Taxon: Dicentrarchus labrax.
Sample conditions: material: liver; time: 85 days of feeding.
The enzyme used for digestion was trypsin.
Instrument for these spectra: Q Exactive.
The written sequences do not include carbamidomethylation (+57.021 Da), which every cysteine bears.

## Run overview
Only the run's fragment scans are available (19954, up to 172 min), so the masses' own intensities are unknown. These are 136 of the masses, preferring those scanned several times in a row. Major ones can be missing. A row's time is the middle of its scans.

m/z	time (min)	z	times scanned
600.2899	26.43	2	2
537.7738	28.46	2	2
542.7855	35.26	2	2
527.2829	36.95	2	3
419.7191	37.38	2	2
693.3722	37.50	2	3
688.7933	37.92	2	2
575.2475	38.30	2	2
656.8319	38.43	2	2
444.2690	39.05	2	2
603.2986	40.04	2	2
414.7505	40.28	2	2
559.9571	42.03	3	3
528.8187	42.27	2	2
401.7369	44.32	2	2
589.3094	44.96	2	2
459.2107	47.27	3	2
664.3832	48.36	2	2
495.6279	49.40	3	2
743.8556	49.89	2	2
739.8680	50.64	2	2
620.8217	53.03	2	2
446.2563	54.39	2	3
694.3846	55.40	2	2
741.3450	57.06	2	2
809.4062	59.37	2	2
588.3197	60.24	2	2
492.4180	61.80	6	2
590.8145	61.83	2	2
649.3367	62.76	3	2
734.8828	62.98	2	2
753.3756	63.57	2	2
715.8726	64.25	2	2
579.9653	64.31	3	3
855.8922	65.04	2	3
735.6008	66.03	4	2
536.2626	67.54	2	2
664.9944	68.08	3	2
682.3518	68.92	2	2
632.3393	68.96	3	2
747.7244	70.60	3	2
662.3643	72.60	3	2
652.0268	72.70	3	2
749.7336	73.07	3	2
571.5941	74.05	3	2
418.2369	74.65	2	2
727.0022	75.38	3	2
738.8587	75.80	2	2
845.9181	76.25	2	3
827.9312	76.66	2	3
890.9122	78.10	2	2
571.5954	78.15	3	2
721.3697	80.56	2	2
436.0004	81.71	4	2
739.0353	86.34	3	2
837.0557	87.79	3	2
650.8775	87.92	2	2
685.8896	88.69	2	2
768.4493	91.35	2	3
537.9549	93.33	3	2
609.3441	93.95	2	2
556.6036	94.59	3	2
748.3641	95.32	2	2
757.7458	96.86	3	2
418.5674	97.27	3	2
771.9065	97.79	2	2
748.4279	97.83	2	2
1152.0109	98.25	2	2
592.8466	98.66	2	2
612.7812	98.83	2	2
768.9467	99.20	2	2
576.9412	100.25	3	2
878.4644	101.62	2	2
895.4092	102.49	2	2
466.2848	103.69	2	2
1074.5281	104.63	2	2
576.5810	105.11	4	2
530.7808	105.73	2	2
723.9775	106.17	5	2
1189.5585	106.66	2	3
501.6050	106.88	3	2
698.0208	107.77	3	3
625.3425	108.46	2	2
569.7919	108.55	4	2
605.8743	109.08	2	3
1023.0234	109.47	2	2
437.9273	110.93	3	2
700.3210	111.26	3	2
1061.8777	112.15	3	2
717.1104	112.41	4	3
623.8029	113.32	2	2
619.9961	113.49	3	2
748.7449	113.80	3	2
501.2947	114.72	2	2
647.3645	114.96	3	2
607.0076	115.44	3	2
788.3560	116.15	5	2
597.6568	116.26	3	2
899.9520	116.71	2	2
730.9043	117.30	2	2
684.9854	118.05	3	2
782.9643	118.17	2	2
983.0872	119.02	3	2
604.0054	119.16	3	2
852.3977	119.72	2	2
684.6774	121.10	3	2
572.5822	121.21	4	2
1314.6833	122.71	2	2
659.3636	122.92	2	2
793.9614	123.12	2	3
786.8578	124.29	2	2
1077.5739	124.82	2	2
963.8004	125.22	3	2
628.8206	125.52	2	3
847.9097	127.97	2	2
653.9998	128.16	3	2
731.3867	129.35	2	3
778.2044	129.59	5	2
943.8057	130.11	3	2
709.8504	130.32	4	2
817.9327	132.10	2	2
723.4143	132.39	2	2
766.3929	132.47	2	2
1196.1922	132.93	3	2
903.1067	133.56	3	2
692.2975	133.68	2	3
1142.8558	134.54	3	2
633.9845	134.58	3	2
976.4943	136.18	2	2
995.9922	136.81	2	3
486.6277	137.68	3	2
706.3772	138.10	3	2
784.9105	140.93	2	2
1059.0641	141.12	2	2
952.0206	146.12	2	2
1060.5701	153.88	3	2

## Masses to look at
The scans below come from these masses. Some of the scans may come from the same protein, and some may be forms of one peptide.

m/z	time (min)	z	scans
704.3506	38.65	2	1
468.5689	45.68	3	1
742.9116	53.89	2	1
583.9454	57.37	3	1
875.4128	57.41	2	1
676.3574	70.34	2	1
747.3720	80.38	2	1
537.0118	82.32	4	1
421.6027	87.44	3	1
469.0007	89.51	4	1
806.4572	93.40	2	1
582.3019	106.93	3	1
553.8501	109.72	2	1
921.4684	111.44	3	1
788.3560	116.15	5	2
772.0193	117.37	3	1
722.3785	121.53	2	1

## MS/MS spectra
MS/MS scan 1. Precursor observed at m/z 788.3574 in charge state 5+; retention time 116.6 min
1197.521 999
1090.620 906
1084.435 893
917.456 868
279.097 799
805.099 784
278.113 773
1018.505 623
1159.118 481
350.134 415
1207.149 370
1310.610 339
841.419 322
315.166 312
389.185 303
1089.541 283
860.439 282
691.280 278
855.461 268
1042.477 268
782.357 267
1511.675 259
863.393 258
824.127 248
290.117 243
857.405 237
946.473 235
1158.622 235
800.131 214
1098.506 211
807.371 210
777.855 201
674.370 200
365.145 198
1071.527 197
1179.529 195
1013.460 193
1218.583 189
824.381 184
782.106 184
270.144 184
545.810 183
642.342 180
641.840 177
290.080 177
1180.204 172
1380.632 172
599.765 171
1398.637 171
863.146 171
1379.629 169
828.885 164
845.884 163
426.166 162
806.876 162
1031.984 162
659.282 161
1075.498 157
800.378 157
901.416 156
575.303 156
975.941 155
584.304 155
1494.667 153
Fragment annotation: no ion series assigned
Potential peptides: unidentified

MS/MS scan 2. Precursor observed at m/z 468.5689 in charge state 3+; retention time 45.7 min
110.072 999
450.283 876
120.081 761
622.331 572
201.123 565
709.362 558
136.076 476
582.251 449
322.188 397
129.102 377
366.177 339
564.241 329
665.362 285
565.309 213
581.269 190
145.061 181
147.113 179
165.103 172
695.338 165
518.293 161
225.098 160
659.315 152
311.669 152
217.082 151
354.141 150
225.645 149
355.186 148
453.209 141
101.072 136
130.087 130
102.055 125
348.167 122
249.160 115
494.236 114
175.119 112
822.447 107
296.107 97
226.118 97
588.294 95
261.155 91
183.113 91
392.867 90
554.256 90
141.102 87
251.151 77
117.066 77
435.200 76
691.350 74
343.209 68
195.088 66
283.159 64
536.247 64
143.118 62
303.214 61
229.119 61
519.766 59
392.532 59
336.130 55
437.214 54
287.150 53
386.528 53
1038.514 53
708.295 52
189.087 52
Fragment annotation: 102.055 immonium E, 110.072 immonium H, 117.066 int SG-CO, 120.081 immonium F, 129.102 y1-H2O, 130.087 y1-NH3, 145.061 int SG, 147.113 y1, 189.087 int SE-CO, 201.123 a2, 217.082 int SE, 225.098 int HS, 225.645 y3^2, 229.119 b2, 251.151 int LH, 283.159 y4^2, 303.214 y2, 311.669 y5^2, 336.130 int HSE-H2O, 354.141 int HSE, 355.186 y6^2, 366.177 b3, 392.532 y10^3, 435.200 b4-H2O, 450.283 y3, 453.209 b4, 519.766 y9^2, 554.256 a5, 564.241 b5-H2O, 565.309 y4, 582.251 b5, 588.294 y10^2, 622.331 y5, 691.350 y6-H2O, 695.338 b6, 709.362 y6, 822.447 y7, 1038.514 y9
Potential peptides:
1) DLHSELSGDFRK | 0.99
From: Annexin (anxa11a, A0A8C4GN54)

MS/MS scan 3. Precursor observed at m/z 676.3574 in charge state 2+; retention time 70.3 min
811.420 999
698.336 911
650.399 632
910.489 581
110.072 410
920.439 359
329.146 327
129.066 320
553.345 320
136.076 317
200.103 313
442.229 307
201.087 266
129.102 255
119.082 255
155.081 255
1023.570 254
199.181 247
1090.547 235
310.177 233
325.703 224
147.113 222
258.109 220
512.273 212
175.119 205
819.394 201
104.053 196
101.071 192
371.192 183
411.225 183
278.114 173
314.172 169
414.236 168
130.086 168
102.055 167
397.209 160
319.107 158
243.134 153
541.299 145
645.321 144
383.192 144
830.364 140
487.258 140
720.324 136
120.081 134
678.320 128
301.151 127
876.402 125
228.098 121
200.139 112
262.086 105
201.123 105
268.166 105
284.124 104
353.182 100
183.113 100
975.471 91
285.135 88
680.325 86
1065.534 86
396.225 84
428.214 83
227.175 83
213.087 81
Fragment annotation: 101.071 a2, 102.055 immonium E, 129.066 b2, 129.102 y1-H2O, 130.086 y1-NH3, 136.076 immonium Y, 147.113 y1, 200.103 b3, 201.087 int AE, 243.134 int EL, 258.109 int GAE, 301.151 a4, 310.177 y2, 314.172 int AEL, 329.146 b4, 371.192 int GAEL, 397.209 y7-H2O^2, 411.225 y3, 414.236 a5, 442.229 b5, 512.273 y4, 541.299 b6, 680.325 y6-H2O, 698.336 y6, 811.420 y7, 910.489 y8, 1023.570 y9
Potential peptides:
1) AGAELVLGETTYK | 0.99
From: Extended synaptotagmin-1 (esyt1b, A0A8C4HT70)

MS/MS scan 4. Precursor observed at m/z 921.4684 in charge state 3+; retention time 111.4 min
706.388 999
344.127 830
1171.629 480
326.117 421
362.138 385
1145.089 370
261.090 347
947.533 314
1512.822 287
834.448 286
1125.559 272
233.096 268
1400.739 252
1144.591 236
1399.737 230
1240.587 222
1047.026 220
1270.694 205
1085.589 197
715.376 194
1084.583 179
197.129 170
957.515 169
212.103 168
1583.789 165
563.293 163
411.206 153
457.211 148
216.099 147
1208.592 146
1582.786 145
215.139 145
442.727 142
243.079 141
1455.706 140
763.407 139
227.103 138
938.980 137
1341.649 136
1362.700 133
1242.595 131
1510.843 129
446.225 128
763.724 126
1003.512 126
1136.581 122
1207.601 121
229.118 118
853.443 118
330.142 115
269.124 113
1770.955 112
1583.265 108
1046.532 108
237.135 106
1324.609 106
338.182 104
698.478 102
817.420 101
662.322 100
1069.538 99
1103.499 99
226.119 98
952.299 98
Fragment annotation: 197.129 int PV, 215.139 int TL, 216.099 int SQ, 226.119 int QP, 229.118 int EV, 233.096 a2, 243.079 b2-H2O, 261.090 b2, 330.142 int SQN, 338.182 y2, 344.127 b3-H2O, 362.138 b3, 457.211 b4-H2O, 706.388 y6, 817.420 y7-NH3, 834.448 y7, 938.980 y16^2, 947.533 y8, 1046.532 y18^2, 1047.026 y18^2 iso1, 1084.583 y9, 1085.589 y9 iso1, 1144.591 y20^2, 1145.089 y20^2 iso1, 1171.629 y10, 1270.694 y11, 1399.737 y12, 1400.739 y12 iso1, 1512.822 y13
Potential peptides:
1) EMTLPVSQNSYIEVSHLQPGTLYR | 0.99
From: Fibronectin (fn1a, A0A8C4H1X0)

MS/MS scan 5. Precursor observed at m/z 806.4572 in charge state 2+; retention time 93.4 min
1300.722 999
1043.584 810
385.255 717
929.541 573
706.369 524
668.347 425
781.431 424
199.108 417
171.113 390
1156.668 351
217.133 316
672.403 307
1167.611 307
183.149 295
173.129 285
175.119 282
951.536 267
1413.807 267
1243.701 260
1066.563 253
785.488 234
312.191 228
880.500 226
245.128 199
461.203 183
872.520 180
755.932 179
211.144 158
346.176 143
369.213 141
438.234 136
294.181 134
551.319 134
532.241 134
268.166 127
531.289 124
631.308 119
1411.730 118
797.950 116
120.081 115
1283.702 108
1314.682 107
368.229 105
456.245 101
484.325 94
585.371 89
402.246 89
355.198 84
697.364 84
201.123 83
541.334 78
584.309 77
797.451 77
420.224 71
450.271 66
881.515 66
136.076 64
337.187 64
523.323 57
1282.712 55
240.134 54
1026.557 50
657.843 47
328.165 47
Fragment annotation: 171.113 a2, 175.119 y1, 183.149 int PI-CO, 199.108 b2, 211.144 int PI, 268.166 int PIG, 294.181 b3-H2O, 312.191 b3, 355.198 int PIGS, 368.229 y3-NH3, 369.213 b4, 385.255 y3, 438.234 b5-H2O, 456.245 b5, 484.325 y4, 551.319 b6-H2O, 585.371 y5, 672.403 y6, 755.932 y15^2, 785.488 y7, 797.451 precursor-H2O^2, 797.950 precursor-NH3^2, 872.520 y8, 929.541 y9, 1026.557 y10-NH3, 1043.584 y10, 1156.668 y11, 1243.701 y12, 1282.712 y13-H2O, 1283.702 y13-NH3, 1300.722 y13, 1413.807 y14
Potential peptides:
1) TPIGSLNGSLSTVPLR | 0.99
From: Acetyl-CoA acetyltransferase 2 (A0A8C4HHW6)
Probable co-eluting peptide: SLPFTDAVIHEVQR (2+), giving 201.123 b2, 402.246 y3, 531.289 y4, 668.347 y5, 781.431 y6, 880.500 y7, 951.536 y8, 1066.563 y9, 1167.611 y10, 1314.682 y11, 1411.730 y12

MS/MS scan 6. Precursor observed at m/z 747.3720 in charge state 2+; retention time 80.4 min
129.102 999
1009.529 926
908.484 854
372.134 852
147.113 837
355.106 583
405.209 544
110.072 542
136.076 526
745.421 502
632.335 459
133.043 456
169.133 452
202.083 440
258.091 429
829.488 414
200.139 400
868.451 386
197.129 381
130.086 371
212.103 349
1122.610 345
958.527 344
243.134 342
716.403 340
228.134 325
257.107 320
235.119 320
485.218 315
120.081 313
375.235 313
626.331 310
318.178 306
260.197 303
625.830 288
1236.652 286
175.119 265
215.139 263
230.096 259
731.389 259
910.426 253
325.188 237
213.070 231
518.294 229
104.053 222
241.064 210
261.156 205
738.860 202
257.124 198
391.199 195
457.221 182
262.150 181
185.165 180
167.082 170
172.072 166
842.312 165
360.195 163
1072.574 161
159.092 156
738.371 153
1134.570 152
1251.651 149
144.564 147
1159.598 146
Fragment annotation: no ion series assigned
Potential peptides: no peptide assigned

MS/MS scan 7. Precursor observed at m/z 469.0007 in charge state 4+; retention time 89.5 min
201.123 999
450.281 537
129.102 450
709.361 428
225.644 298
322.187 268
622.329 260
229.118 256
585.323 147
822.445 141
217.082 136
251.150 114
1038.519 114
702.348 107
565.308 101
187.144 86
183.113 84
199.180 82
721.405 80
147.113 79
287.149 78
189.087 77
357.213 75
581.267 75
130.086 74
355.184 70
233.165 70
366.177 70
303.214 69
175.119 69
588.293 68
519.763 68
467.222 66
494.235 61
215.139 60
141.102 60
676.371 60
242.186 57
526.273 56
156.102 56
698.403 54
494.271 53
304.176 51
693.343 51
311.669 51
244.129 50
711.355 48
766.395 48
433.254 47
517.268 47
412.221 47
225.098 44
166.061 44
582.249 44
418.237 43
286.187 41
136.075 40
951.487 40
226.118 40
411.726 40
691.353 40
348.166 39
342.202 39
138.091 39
Compared with scan 2, the neutral mass is about 469.29 Da heavier. Shared peaks include that scan's y5, y5^2, y6, y6^2, y7, y9, y9^2 and y10^2.
Fragment annotation: 129.102 y1-H2O, 130.086 y1-NH3, 147.113 y1, 189.087 int SE-CO, 201.123 a2, 217.082 int SE, 225.098 int HS, 225.644 y3^2, 229.118 b2, 242.186 int IK, 244.129 int KD, 251.150 int LH, 286.187 y2-NH3, 303.214 y2, 304.176 int FR, 311.669 y5^2, 342.202 b3, 355.184 y6^2, 357.213 int IKD, 366.177 int DLH, 411.726 y7^2, 418.237 b7^2, 433.254 y3-NH3, 450.281 y3, 467.222 int LHSE, 494.271 int KDLH, 517.268 b9-H2O^2, 519.763 y9^2, 526.273 b9^2, 565.308 y4, 585.323 b5, 588.293 y10^2, 622.329 y5, 691.353 y6-H2O, 693.343 y12-H2O^2, 698.403 b6, 702.348 y12^2, 709.361 y6, 766.395 y13^2, 822.445 y7, 951.487 y8, 1038.519 y9
Potential peptides:
1) DLIKDLHSELSGDFRK | 0.99
From: Annexin (anxa11a, A0A8C4GN54)

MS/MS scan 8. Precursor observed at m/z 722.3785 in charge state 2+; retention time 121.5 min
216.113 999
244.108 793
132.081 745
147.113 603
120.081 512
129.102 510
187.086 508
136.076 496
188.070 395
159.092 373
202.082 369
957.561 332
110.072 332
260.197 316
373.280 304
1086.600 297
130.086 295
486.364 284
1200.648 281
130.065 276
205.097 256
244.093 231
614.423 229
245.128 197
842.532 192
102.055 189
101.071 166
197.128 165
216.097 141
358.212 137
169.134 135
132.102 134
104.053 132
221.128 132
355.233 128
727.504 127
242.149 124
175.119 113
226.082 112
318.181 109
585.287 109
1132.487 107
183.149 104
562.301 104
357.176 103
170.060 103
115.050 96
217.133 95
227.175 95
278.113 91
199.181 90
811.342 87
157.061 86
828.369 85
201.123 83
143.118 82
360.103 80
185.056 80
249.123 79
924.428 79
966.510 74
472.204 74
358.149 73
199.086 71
Fragment annotation: 101.071 immonium Q, 102.055 immonium E, 129.102 y1-H2O, 130.086 y1-NH3, 147.113 y1, 159.092 immonium W, 216.113 a2, 244.108 b2, 260.197 y2, 355.233 int LQL, 357.176 int DLQ, 358.149 b3, 360.103 int EDD, 373.280 y3, 472.204 int DDLQ, 486.364 y4, 614.423 y5, 727.504 y6, 842.532 y7, 957.561 y8, 1086.600 y9, 1200.648 y10
Potential peptides:
1) GWNEDDLQLLIK | 0.99
From: DnaJ homolog subfamily C member 2 (dnajc2, A0A8C4INJ0)

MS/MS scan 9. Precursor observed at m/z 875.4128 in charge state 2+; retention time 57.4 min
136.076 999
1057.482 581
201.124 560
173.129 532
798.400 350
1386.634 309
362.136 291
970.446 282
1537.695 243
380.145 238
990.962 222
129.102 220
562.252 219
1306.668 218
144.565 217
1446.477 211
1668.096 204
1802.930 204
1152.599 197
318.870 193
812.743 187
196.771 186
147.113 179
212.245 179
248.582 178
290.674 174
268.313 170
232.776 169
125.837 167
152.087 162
Fragment annotation: 129.102 y1-H2O, 136.076 immonium Y, 147.113 y1, 173.129 a2, 201.124 b2, 362.136 int YTD-H2O, 380.145 int YTD, 562.252 b5-H2O, 798.400 y7, 970.446 y9, 1057.482 y10, 1386.634 y13
Potential peptides:
1) SLYTDISGDTSGDYKK | 0.90
From: Annexin (anxa11a, A0A8C4GN54)

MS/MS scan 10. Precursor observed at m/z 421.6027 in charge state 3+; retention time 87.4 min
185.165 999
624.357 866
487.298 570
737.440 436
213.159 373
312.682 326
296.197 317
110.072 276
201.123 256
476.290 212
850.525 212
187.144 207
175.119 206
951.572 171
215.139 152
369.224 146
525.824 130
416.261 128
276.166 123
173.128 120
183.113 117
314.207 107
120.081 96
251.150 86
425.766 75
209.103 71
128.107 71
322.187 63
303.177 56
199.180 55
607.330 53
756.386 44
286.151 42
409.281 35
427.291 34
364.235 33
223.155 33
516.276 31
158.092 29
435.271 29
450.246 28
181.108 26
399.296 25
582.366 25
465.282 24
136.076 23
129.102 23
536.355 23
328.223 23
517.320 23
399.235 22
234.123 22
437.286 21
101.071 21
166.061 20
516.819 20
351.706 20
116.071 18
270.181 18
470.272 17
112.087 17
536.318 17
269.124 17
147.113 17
Fragment annotation: 101.071 immonium Q, 110.072 immonium H, 112.087 immonium R-NH3, 158.092 y1-NH3, 173.128 int VT-CO, 175.119 y1, 181.108 int HA-CO, 183.113 int VT-H2O, 185.165 a2, 187.144 int TL-CO, 201.123 int VT, 209.103 int HA, 213.159 b2, 215.139 int TL, 223.155 int LH-CO, 251.150 int LH, 286.151 y2-NH3, 296.197 int LVT-H2O, 303.177 y2, 312.682 y5^2, 314.207 int LVT, 322.187 int LHA, 328.223 int TLL, 364.235 int LLH, 369.224 y6^2, 399.235 y3-NH3, 416.261 y3, 425.766 y7^2, 427.291 int LVTL, 435.271 int LLHA, 450.246 int HALQ, 465.282 int TLLH, 470.272 y4-NH3, 476.290 y8^2, 487.298 y4, 516.819 y9-H2O^2, 517.320 y9-H2O^2 iso1, 525.824 y9^2, 582.366 y10^2, 607.330 y5-NH3, 624.357 y5, 737.440 y6, 850.525 y7, 951.572 y8
Potential peptides:
1) VLVTLLHALQR | 0.99
From: Acetyl-CoA acetyltransferase 2 (A0A8C4HHW6)

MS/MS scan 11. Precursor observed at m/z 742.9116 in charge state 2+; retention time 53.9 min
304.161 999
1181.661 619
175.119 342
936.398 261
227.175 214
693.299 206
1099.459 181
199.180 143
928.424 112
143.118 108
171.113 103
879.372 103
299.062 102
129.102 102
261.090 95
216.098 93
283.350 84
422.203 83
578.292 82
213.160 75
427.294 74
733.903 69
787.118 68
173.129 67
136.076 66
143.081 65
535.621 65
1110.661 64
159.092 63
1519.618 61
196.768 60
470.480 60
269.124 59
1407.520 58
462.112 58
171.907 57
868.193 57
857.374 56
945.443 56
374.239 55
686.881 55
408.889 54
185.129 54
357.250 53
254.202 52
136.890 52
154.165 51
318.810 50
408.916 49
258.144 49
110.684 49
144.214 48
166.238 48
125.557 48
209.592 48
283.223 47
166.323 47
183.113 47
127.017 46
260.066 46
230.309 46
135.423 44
Fragment annotation: 175.119 y1, 185.129 int LA, 199.180 a2, 227.175 b2, 304.161 y2, 427.294 b4, 733.903 precursor-H2O^2, 928.424 y8-NH3, 945.443 y8, 1181.661 b11
Potential peptides:
1) LLISLAQGNRDER | 0.90
From: Annexin (anxa11a, A0A8C4GN54)

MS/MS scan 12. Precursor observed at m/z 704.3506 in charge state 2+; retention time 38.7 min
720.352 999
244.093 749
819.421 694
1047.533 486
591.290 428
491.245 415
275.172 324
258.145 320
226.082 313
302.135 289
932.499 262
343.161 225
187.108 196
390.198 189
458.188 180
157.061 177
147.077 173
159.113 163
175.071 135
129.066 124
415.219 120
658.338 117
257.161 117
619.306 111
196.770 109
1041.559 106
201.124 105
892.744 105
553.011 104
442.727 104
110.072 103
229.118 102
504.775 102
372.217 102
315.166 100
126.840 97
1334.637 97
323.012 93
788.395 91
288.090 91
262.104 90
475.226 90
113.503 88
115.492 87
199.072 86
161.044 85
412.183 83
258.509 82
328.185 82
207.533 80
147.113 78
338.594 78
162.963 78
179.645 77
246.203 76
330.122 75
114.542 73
Fragment annotation: 147.077 a2, 147.113 y1, 157.061 b2-H2O, 159.113 int SV-CO, 175.071 b2, 187.108 int SV, 201.124 int VT, 229.118 int DL, 244.093 b3-H2O, 257.161 y2-H2O, 258.145 y2-NH3, 262.104 b3, 275.172 y2, 302.135 int SVD, 328.185 int VDL, 343.161 b4-H2O, 390.198 y3, 415.219 int SVDL, 458.188 b5-H2O, 491.245 y4, 619.306 y5, 720.352 y6, 819.421 y7, 932.499 y8, 1047.533 y9
Potential peptides:
1) SSSVDLVTQTDQK | 0.99
From: Inositol-1-monophosphatase (A0A8P4GET4)

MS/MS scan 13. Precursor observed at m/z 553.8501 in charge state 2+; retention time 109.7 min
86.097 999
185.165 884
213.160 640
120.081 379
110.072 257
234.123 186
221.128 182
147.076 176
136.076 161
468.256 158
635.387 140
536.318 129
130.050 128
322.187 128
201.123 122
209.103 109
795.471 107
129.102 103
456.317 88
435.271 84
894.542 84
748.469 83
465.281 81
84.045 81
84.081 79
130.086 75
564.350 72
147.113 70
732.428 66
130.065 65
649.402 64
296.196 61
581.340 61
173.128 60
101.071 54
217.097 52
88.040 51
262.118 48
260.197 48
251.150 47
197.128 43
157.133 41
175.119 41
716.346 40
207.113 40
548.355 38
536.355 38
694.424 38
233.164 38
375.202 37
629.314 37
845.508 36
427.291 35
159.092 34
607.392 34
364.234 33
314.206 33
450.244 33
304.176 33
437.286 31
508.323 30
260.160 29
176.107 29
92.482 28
Relative to scan 10, the neutral mass is about 156.10 Da lighter. Recurring here: scan 10's b2. Moved by the same mass: that scan's y2 to 147.076 (y1 here), y3 to 260.160 (y2 here), y5 to 468.256 (y4 here), y6 to 581.340 (y5 here), y7 to 694.424 (y6 here).
Fragment annotation: 84.045 immonium Q-NH3, 86.097 immonium L/I, 101.071 immonium Q, 110.072 immonium H, 130.050 y1-NH3, 147.076 y1, 173.128 int VT-CO, 185.165 a2, 201.123 int VT, 209.103 int HA, 213.160 b2, 251.150 int LH, 260.160 y2, 296.196 int LVT-H2O, 314.206 int LVT, 322.187 int LHA, 364.234 int LLH, 427.291 int LVTL, 435.271 int LLHA, 450.244 y4-H2O, 465.281 int TLLH, 468.256 y4, 581.340 y5, 694.424 y6, 795.471 y7, 894.542 y8
Potential peptides:
1) VLVTLLHALQ | 0.99
From: Acetyl-CoA acetyltransferase 2 (A0A8C4HHW6)

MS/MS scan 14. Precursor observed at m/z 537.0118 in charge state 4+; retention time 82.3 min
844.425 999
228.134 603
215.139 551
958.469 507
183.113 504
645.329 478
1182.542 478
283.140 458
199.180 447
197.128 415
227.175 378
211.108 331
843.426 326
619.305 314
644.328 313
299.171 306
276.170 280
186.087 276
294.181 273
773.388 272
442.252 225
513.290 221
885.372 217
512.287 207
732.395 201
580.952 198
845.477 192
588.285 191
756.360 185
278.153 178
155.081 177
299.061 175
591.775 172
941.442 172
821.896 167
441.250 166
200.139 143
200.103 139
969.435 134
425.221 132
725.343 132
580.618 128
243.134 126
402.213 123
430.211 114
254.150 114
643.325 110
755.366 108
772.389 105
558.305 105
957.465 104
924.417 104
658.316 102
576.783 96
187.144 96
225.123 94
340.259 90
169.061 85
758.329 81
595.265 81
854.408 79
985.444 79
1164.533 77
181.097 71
Fragment annotation: 215.139 a2, 225.123 b2-H2O, 243.134 b2, 278.153 y2, 425.221 y3, 580.618 y14^3, 580.952 y14^3 iso1, 588.285 y4, 591.775 y9^2, 725.343 y5, 821.896 y13^2, 885.372 y6, 1164.533 y9-H2O, 1182.542 y9
Potential peptides:
1) ELYPGQFKPTVCHYFMK | 0.99
From: NAD-dependent protein deacetylase (sirt2, A0A8C4I2M0)

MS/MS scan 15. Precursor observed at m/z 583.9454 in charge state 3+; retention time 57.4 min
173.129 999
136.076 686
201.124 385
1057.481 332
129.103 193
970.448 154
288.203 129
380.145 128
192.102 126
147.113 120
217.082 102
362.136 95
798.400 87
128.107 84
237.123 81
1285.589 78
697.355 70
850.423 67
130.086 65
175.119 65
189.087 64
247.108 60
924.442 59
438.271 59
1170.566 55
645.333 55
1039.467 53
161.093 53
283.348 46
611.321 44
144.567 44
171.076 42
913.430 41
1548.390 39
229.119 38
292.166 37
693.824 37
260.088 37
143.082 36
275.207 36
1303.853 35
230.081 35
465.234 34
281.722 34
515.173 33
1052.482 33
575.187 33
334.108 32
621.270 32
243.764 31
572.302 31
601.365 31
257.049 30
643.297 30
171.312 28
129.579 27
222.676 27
Same neutral mass as scan 9, at another charge and at about the same time. The peaks in common include that scan's b2, y1, y7, y9 and y10.
Fragment annotation: 129.103 y1-H2O, 130.086 y1-NH3, 136.076 immonium Y, 147.113 y1, 161.093 int TS-CO, 171.076 int TS-H2O, 173.129 a2, 189.087 int TS, 201.124 b2, 217.082 int TD, 229.119 int DI, 260.088 int SGD, 275.207 y2, 292.166 int YK, 362.136 int YTD-H2O, 380.145 int YTD, 438.271 y3, 465.234 b4, 643.297 y12^2, 693.824 y13^2, 697.355 y6, 798.400 y7, 913.430 y8, 970.448 y9, 1039.467 y10-H2O, 1057.481 y10, 1170.566 y11, 1285.589 y12
Potential peptides:
1) SLYTDISGDTSGDYKK | 0.99
From: Annexin (anxa11a, A0A8C4GN54)

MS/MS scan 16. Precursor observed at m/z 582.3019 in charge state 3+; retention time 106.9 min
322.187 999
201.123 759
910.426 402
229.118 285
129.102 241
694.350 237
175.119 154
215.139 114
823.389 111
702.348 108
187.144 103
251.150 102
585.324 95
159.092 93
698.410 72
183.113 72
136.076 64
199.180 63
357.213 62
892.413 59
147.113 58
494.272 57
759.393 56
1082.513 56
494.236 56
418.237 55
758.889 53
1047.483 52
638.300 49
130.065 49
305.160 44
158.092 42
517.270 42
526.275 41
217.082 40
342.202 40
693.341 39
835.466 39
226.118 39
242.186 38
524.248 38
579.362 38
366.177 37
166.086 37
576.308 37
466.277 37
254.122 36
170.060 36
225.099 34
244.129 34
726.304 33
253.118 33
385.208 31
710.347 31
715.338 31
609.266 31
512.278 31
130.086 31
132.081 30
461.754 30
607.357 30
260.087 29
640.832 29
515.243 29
Relative to scan 7, this peptide measures about 128.09 Da lighter. Shared peaks include that scan's b2, b3, b5, b6, b7^2 and b9^2. Shifted by that mass: that scan's y2 to 175.119 (y1 here), y3 to 322.187 (y2 here), y5 to 494.236 (y4 here), y7 to 694.350 (y6 here), y8 to 823.389 (y7 here).
Fragment annotation: 158.092 y1-NH3, 175.119 y1, 201.123 a2, 217.082 int SE, 225.099 int HS, 229.118 b2, 242.186 int IK, 244.129 int KD, 251.150 int LH, 260.087 int SGD, 305.160 y2-NH3, 322.187 y2, 342.202 b3, 357.213 int IKD, 366.177 int DLH, 418.237 b7^2, 461.754 b8^2, 494.236 y4, 494.272 int KDLH, 515.243 y9-H2O^2, 517.270 b9-H2O^2, 524.248 y9^2, 526.275 b9^2, 585.324 b5, 638.300 y11^2, 693.341 y12-H2O^2, 694.350 y6, 698.410 b6, 702.348 y12^2, 758.889 y13^2, 759.393 y13^2 iso1, 823.389 y7, 835.466 b7, 892.413 y8-H2O, 910.426 y8, 1047.483 y9
Potential peptides:
1) DLIKDLHSELSGDFR | 0.99
From: Annexin (anxa11a, A0A8C4GN54)

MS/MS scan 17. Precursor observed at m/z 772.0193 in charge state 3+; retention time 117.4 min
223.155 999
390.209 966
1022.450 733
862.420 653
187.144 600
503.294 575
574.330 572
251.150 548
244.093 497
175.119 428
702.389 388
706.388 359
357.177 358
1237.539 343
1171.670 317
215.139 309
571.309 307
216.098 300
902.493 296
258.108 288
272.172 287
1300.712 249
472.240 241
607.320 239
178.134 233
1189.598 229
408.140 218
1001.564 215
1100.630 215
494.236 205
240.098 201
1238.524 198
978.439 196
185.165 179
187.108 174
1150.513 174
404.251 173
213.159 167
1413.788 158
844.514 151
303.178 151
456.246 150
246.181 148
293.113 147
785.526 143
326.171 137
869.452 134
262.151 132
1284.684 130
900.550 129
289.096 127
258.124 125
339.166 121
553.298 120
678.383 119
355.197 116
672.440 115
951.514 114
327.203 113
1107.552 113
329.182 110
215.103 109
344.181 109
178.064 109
Fragment annotation: 175.119 y1, 187.108 int VS, 187.144 a2, 215.103 int DV, 215.139 b2, 216.098 int SQ, 240.098 int EQ-H2O, 258.108 int EQ, 289.096 int QC, 293.113 int YE, 303.178 y2, 326.171 b3-H2O, 329.182 int LSQ, 339.166 int EQV-H2O, 344.181 b3, 357.177 int EQV, 390.209 y3, 408.140 int YED, 472.240 b4, 503.294 y4, 553.298 b5-H2O, 571.309 b5, 574.330 y5, 702.389 y6, 862.420 y7, 978.439 b8, 1022.450 y8, 1150.513 y9, 1237.539 y10
Potential peptides:
1) TLEQVYEDVSQCCQALSQR | 0.99
From: Metaxin-2 (A0A8C4H061)

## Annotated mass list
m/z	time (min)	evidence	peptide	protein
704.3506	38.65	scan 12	SSSVDLVTQTDQK	Inositol-1-monophosphatase (A0A8P4GET4)
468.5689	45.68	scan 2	DLHSELSGDFRK	anxa11a
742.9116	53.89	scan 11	LLISLAQGNRDER	anxa11a
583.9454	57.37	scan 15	SLYTDISGDTSGDYKK	anxa11a
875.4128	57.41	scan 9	SLYTDISGDTSGDYKK	anxa11a
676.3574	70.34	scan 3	AGAELVLGETTYK	esyt1b
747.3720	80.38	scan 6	unknown	-
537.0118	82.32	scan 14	ELYPGQFKPTVCHYFMK	sirt2
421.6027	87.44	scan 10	VLVTLLHALQR	Acetyl-CoA acetyltransferase 2 (A0A8C4HHW6)
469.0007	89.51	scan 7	DLIKDLHSELSGDFRK	anxa11a
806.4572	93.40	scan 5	TPIGSLNGSLSTVPLR	Acetyl-CoA acetyltransferase 2 (A0A8C4HHW6)
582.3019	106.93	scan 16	DLIKDLHSELSGDFR	anxa11a
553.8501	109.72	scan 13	VLVTLLHALQ	Acetyl-CoA acetyltransferase 2 (A0A8C4HHW6)
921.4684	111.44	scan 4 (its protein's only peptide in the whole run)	EMTLPVSQNSYIEVSHLQPGTLYR	fn1a (rests on one peptide)
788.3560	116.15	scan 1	unknown	-
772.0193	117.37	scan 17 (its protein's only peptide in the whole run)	TLEQVYEDVSQCCQALSQR	Metaxin-2 (A0A8C4H061) (rests on one peptide)
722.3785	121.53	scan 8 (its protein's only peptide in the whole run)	GWNEDDLQLLIK	dnajc2 (rests on one peptide)

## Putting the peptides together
- Scans 2, 7, 9, 11, 15 and 16: 5 peptides of Annexin (anxa11a, A0A8C4GN54). These scans cover residues 314-329, 402-414 and 545-560 of its 570 residues.
- Scans 5, 10 and 13: 3 peptides of Acetyl-CoA acetyltransferase 2 (A0A8C4HHW6). These scans cover residues 16-31 and 362-372 of its 397 residues.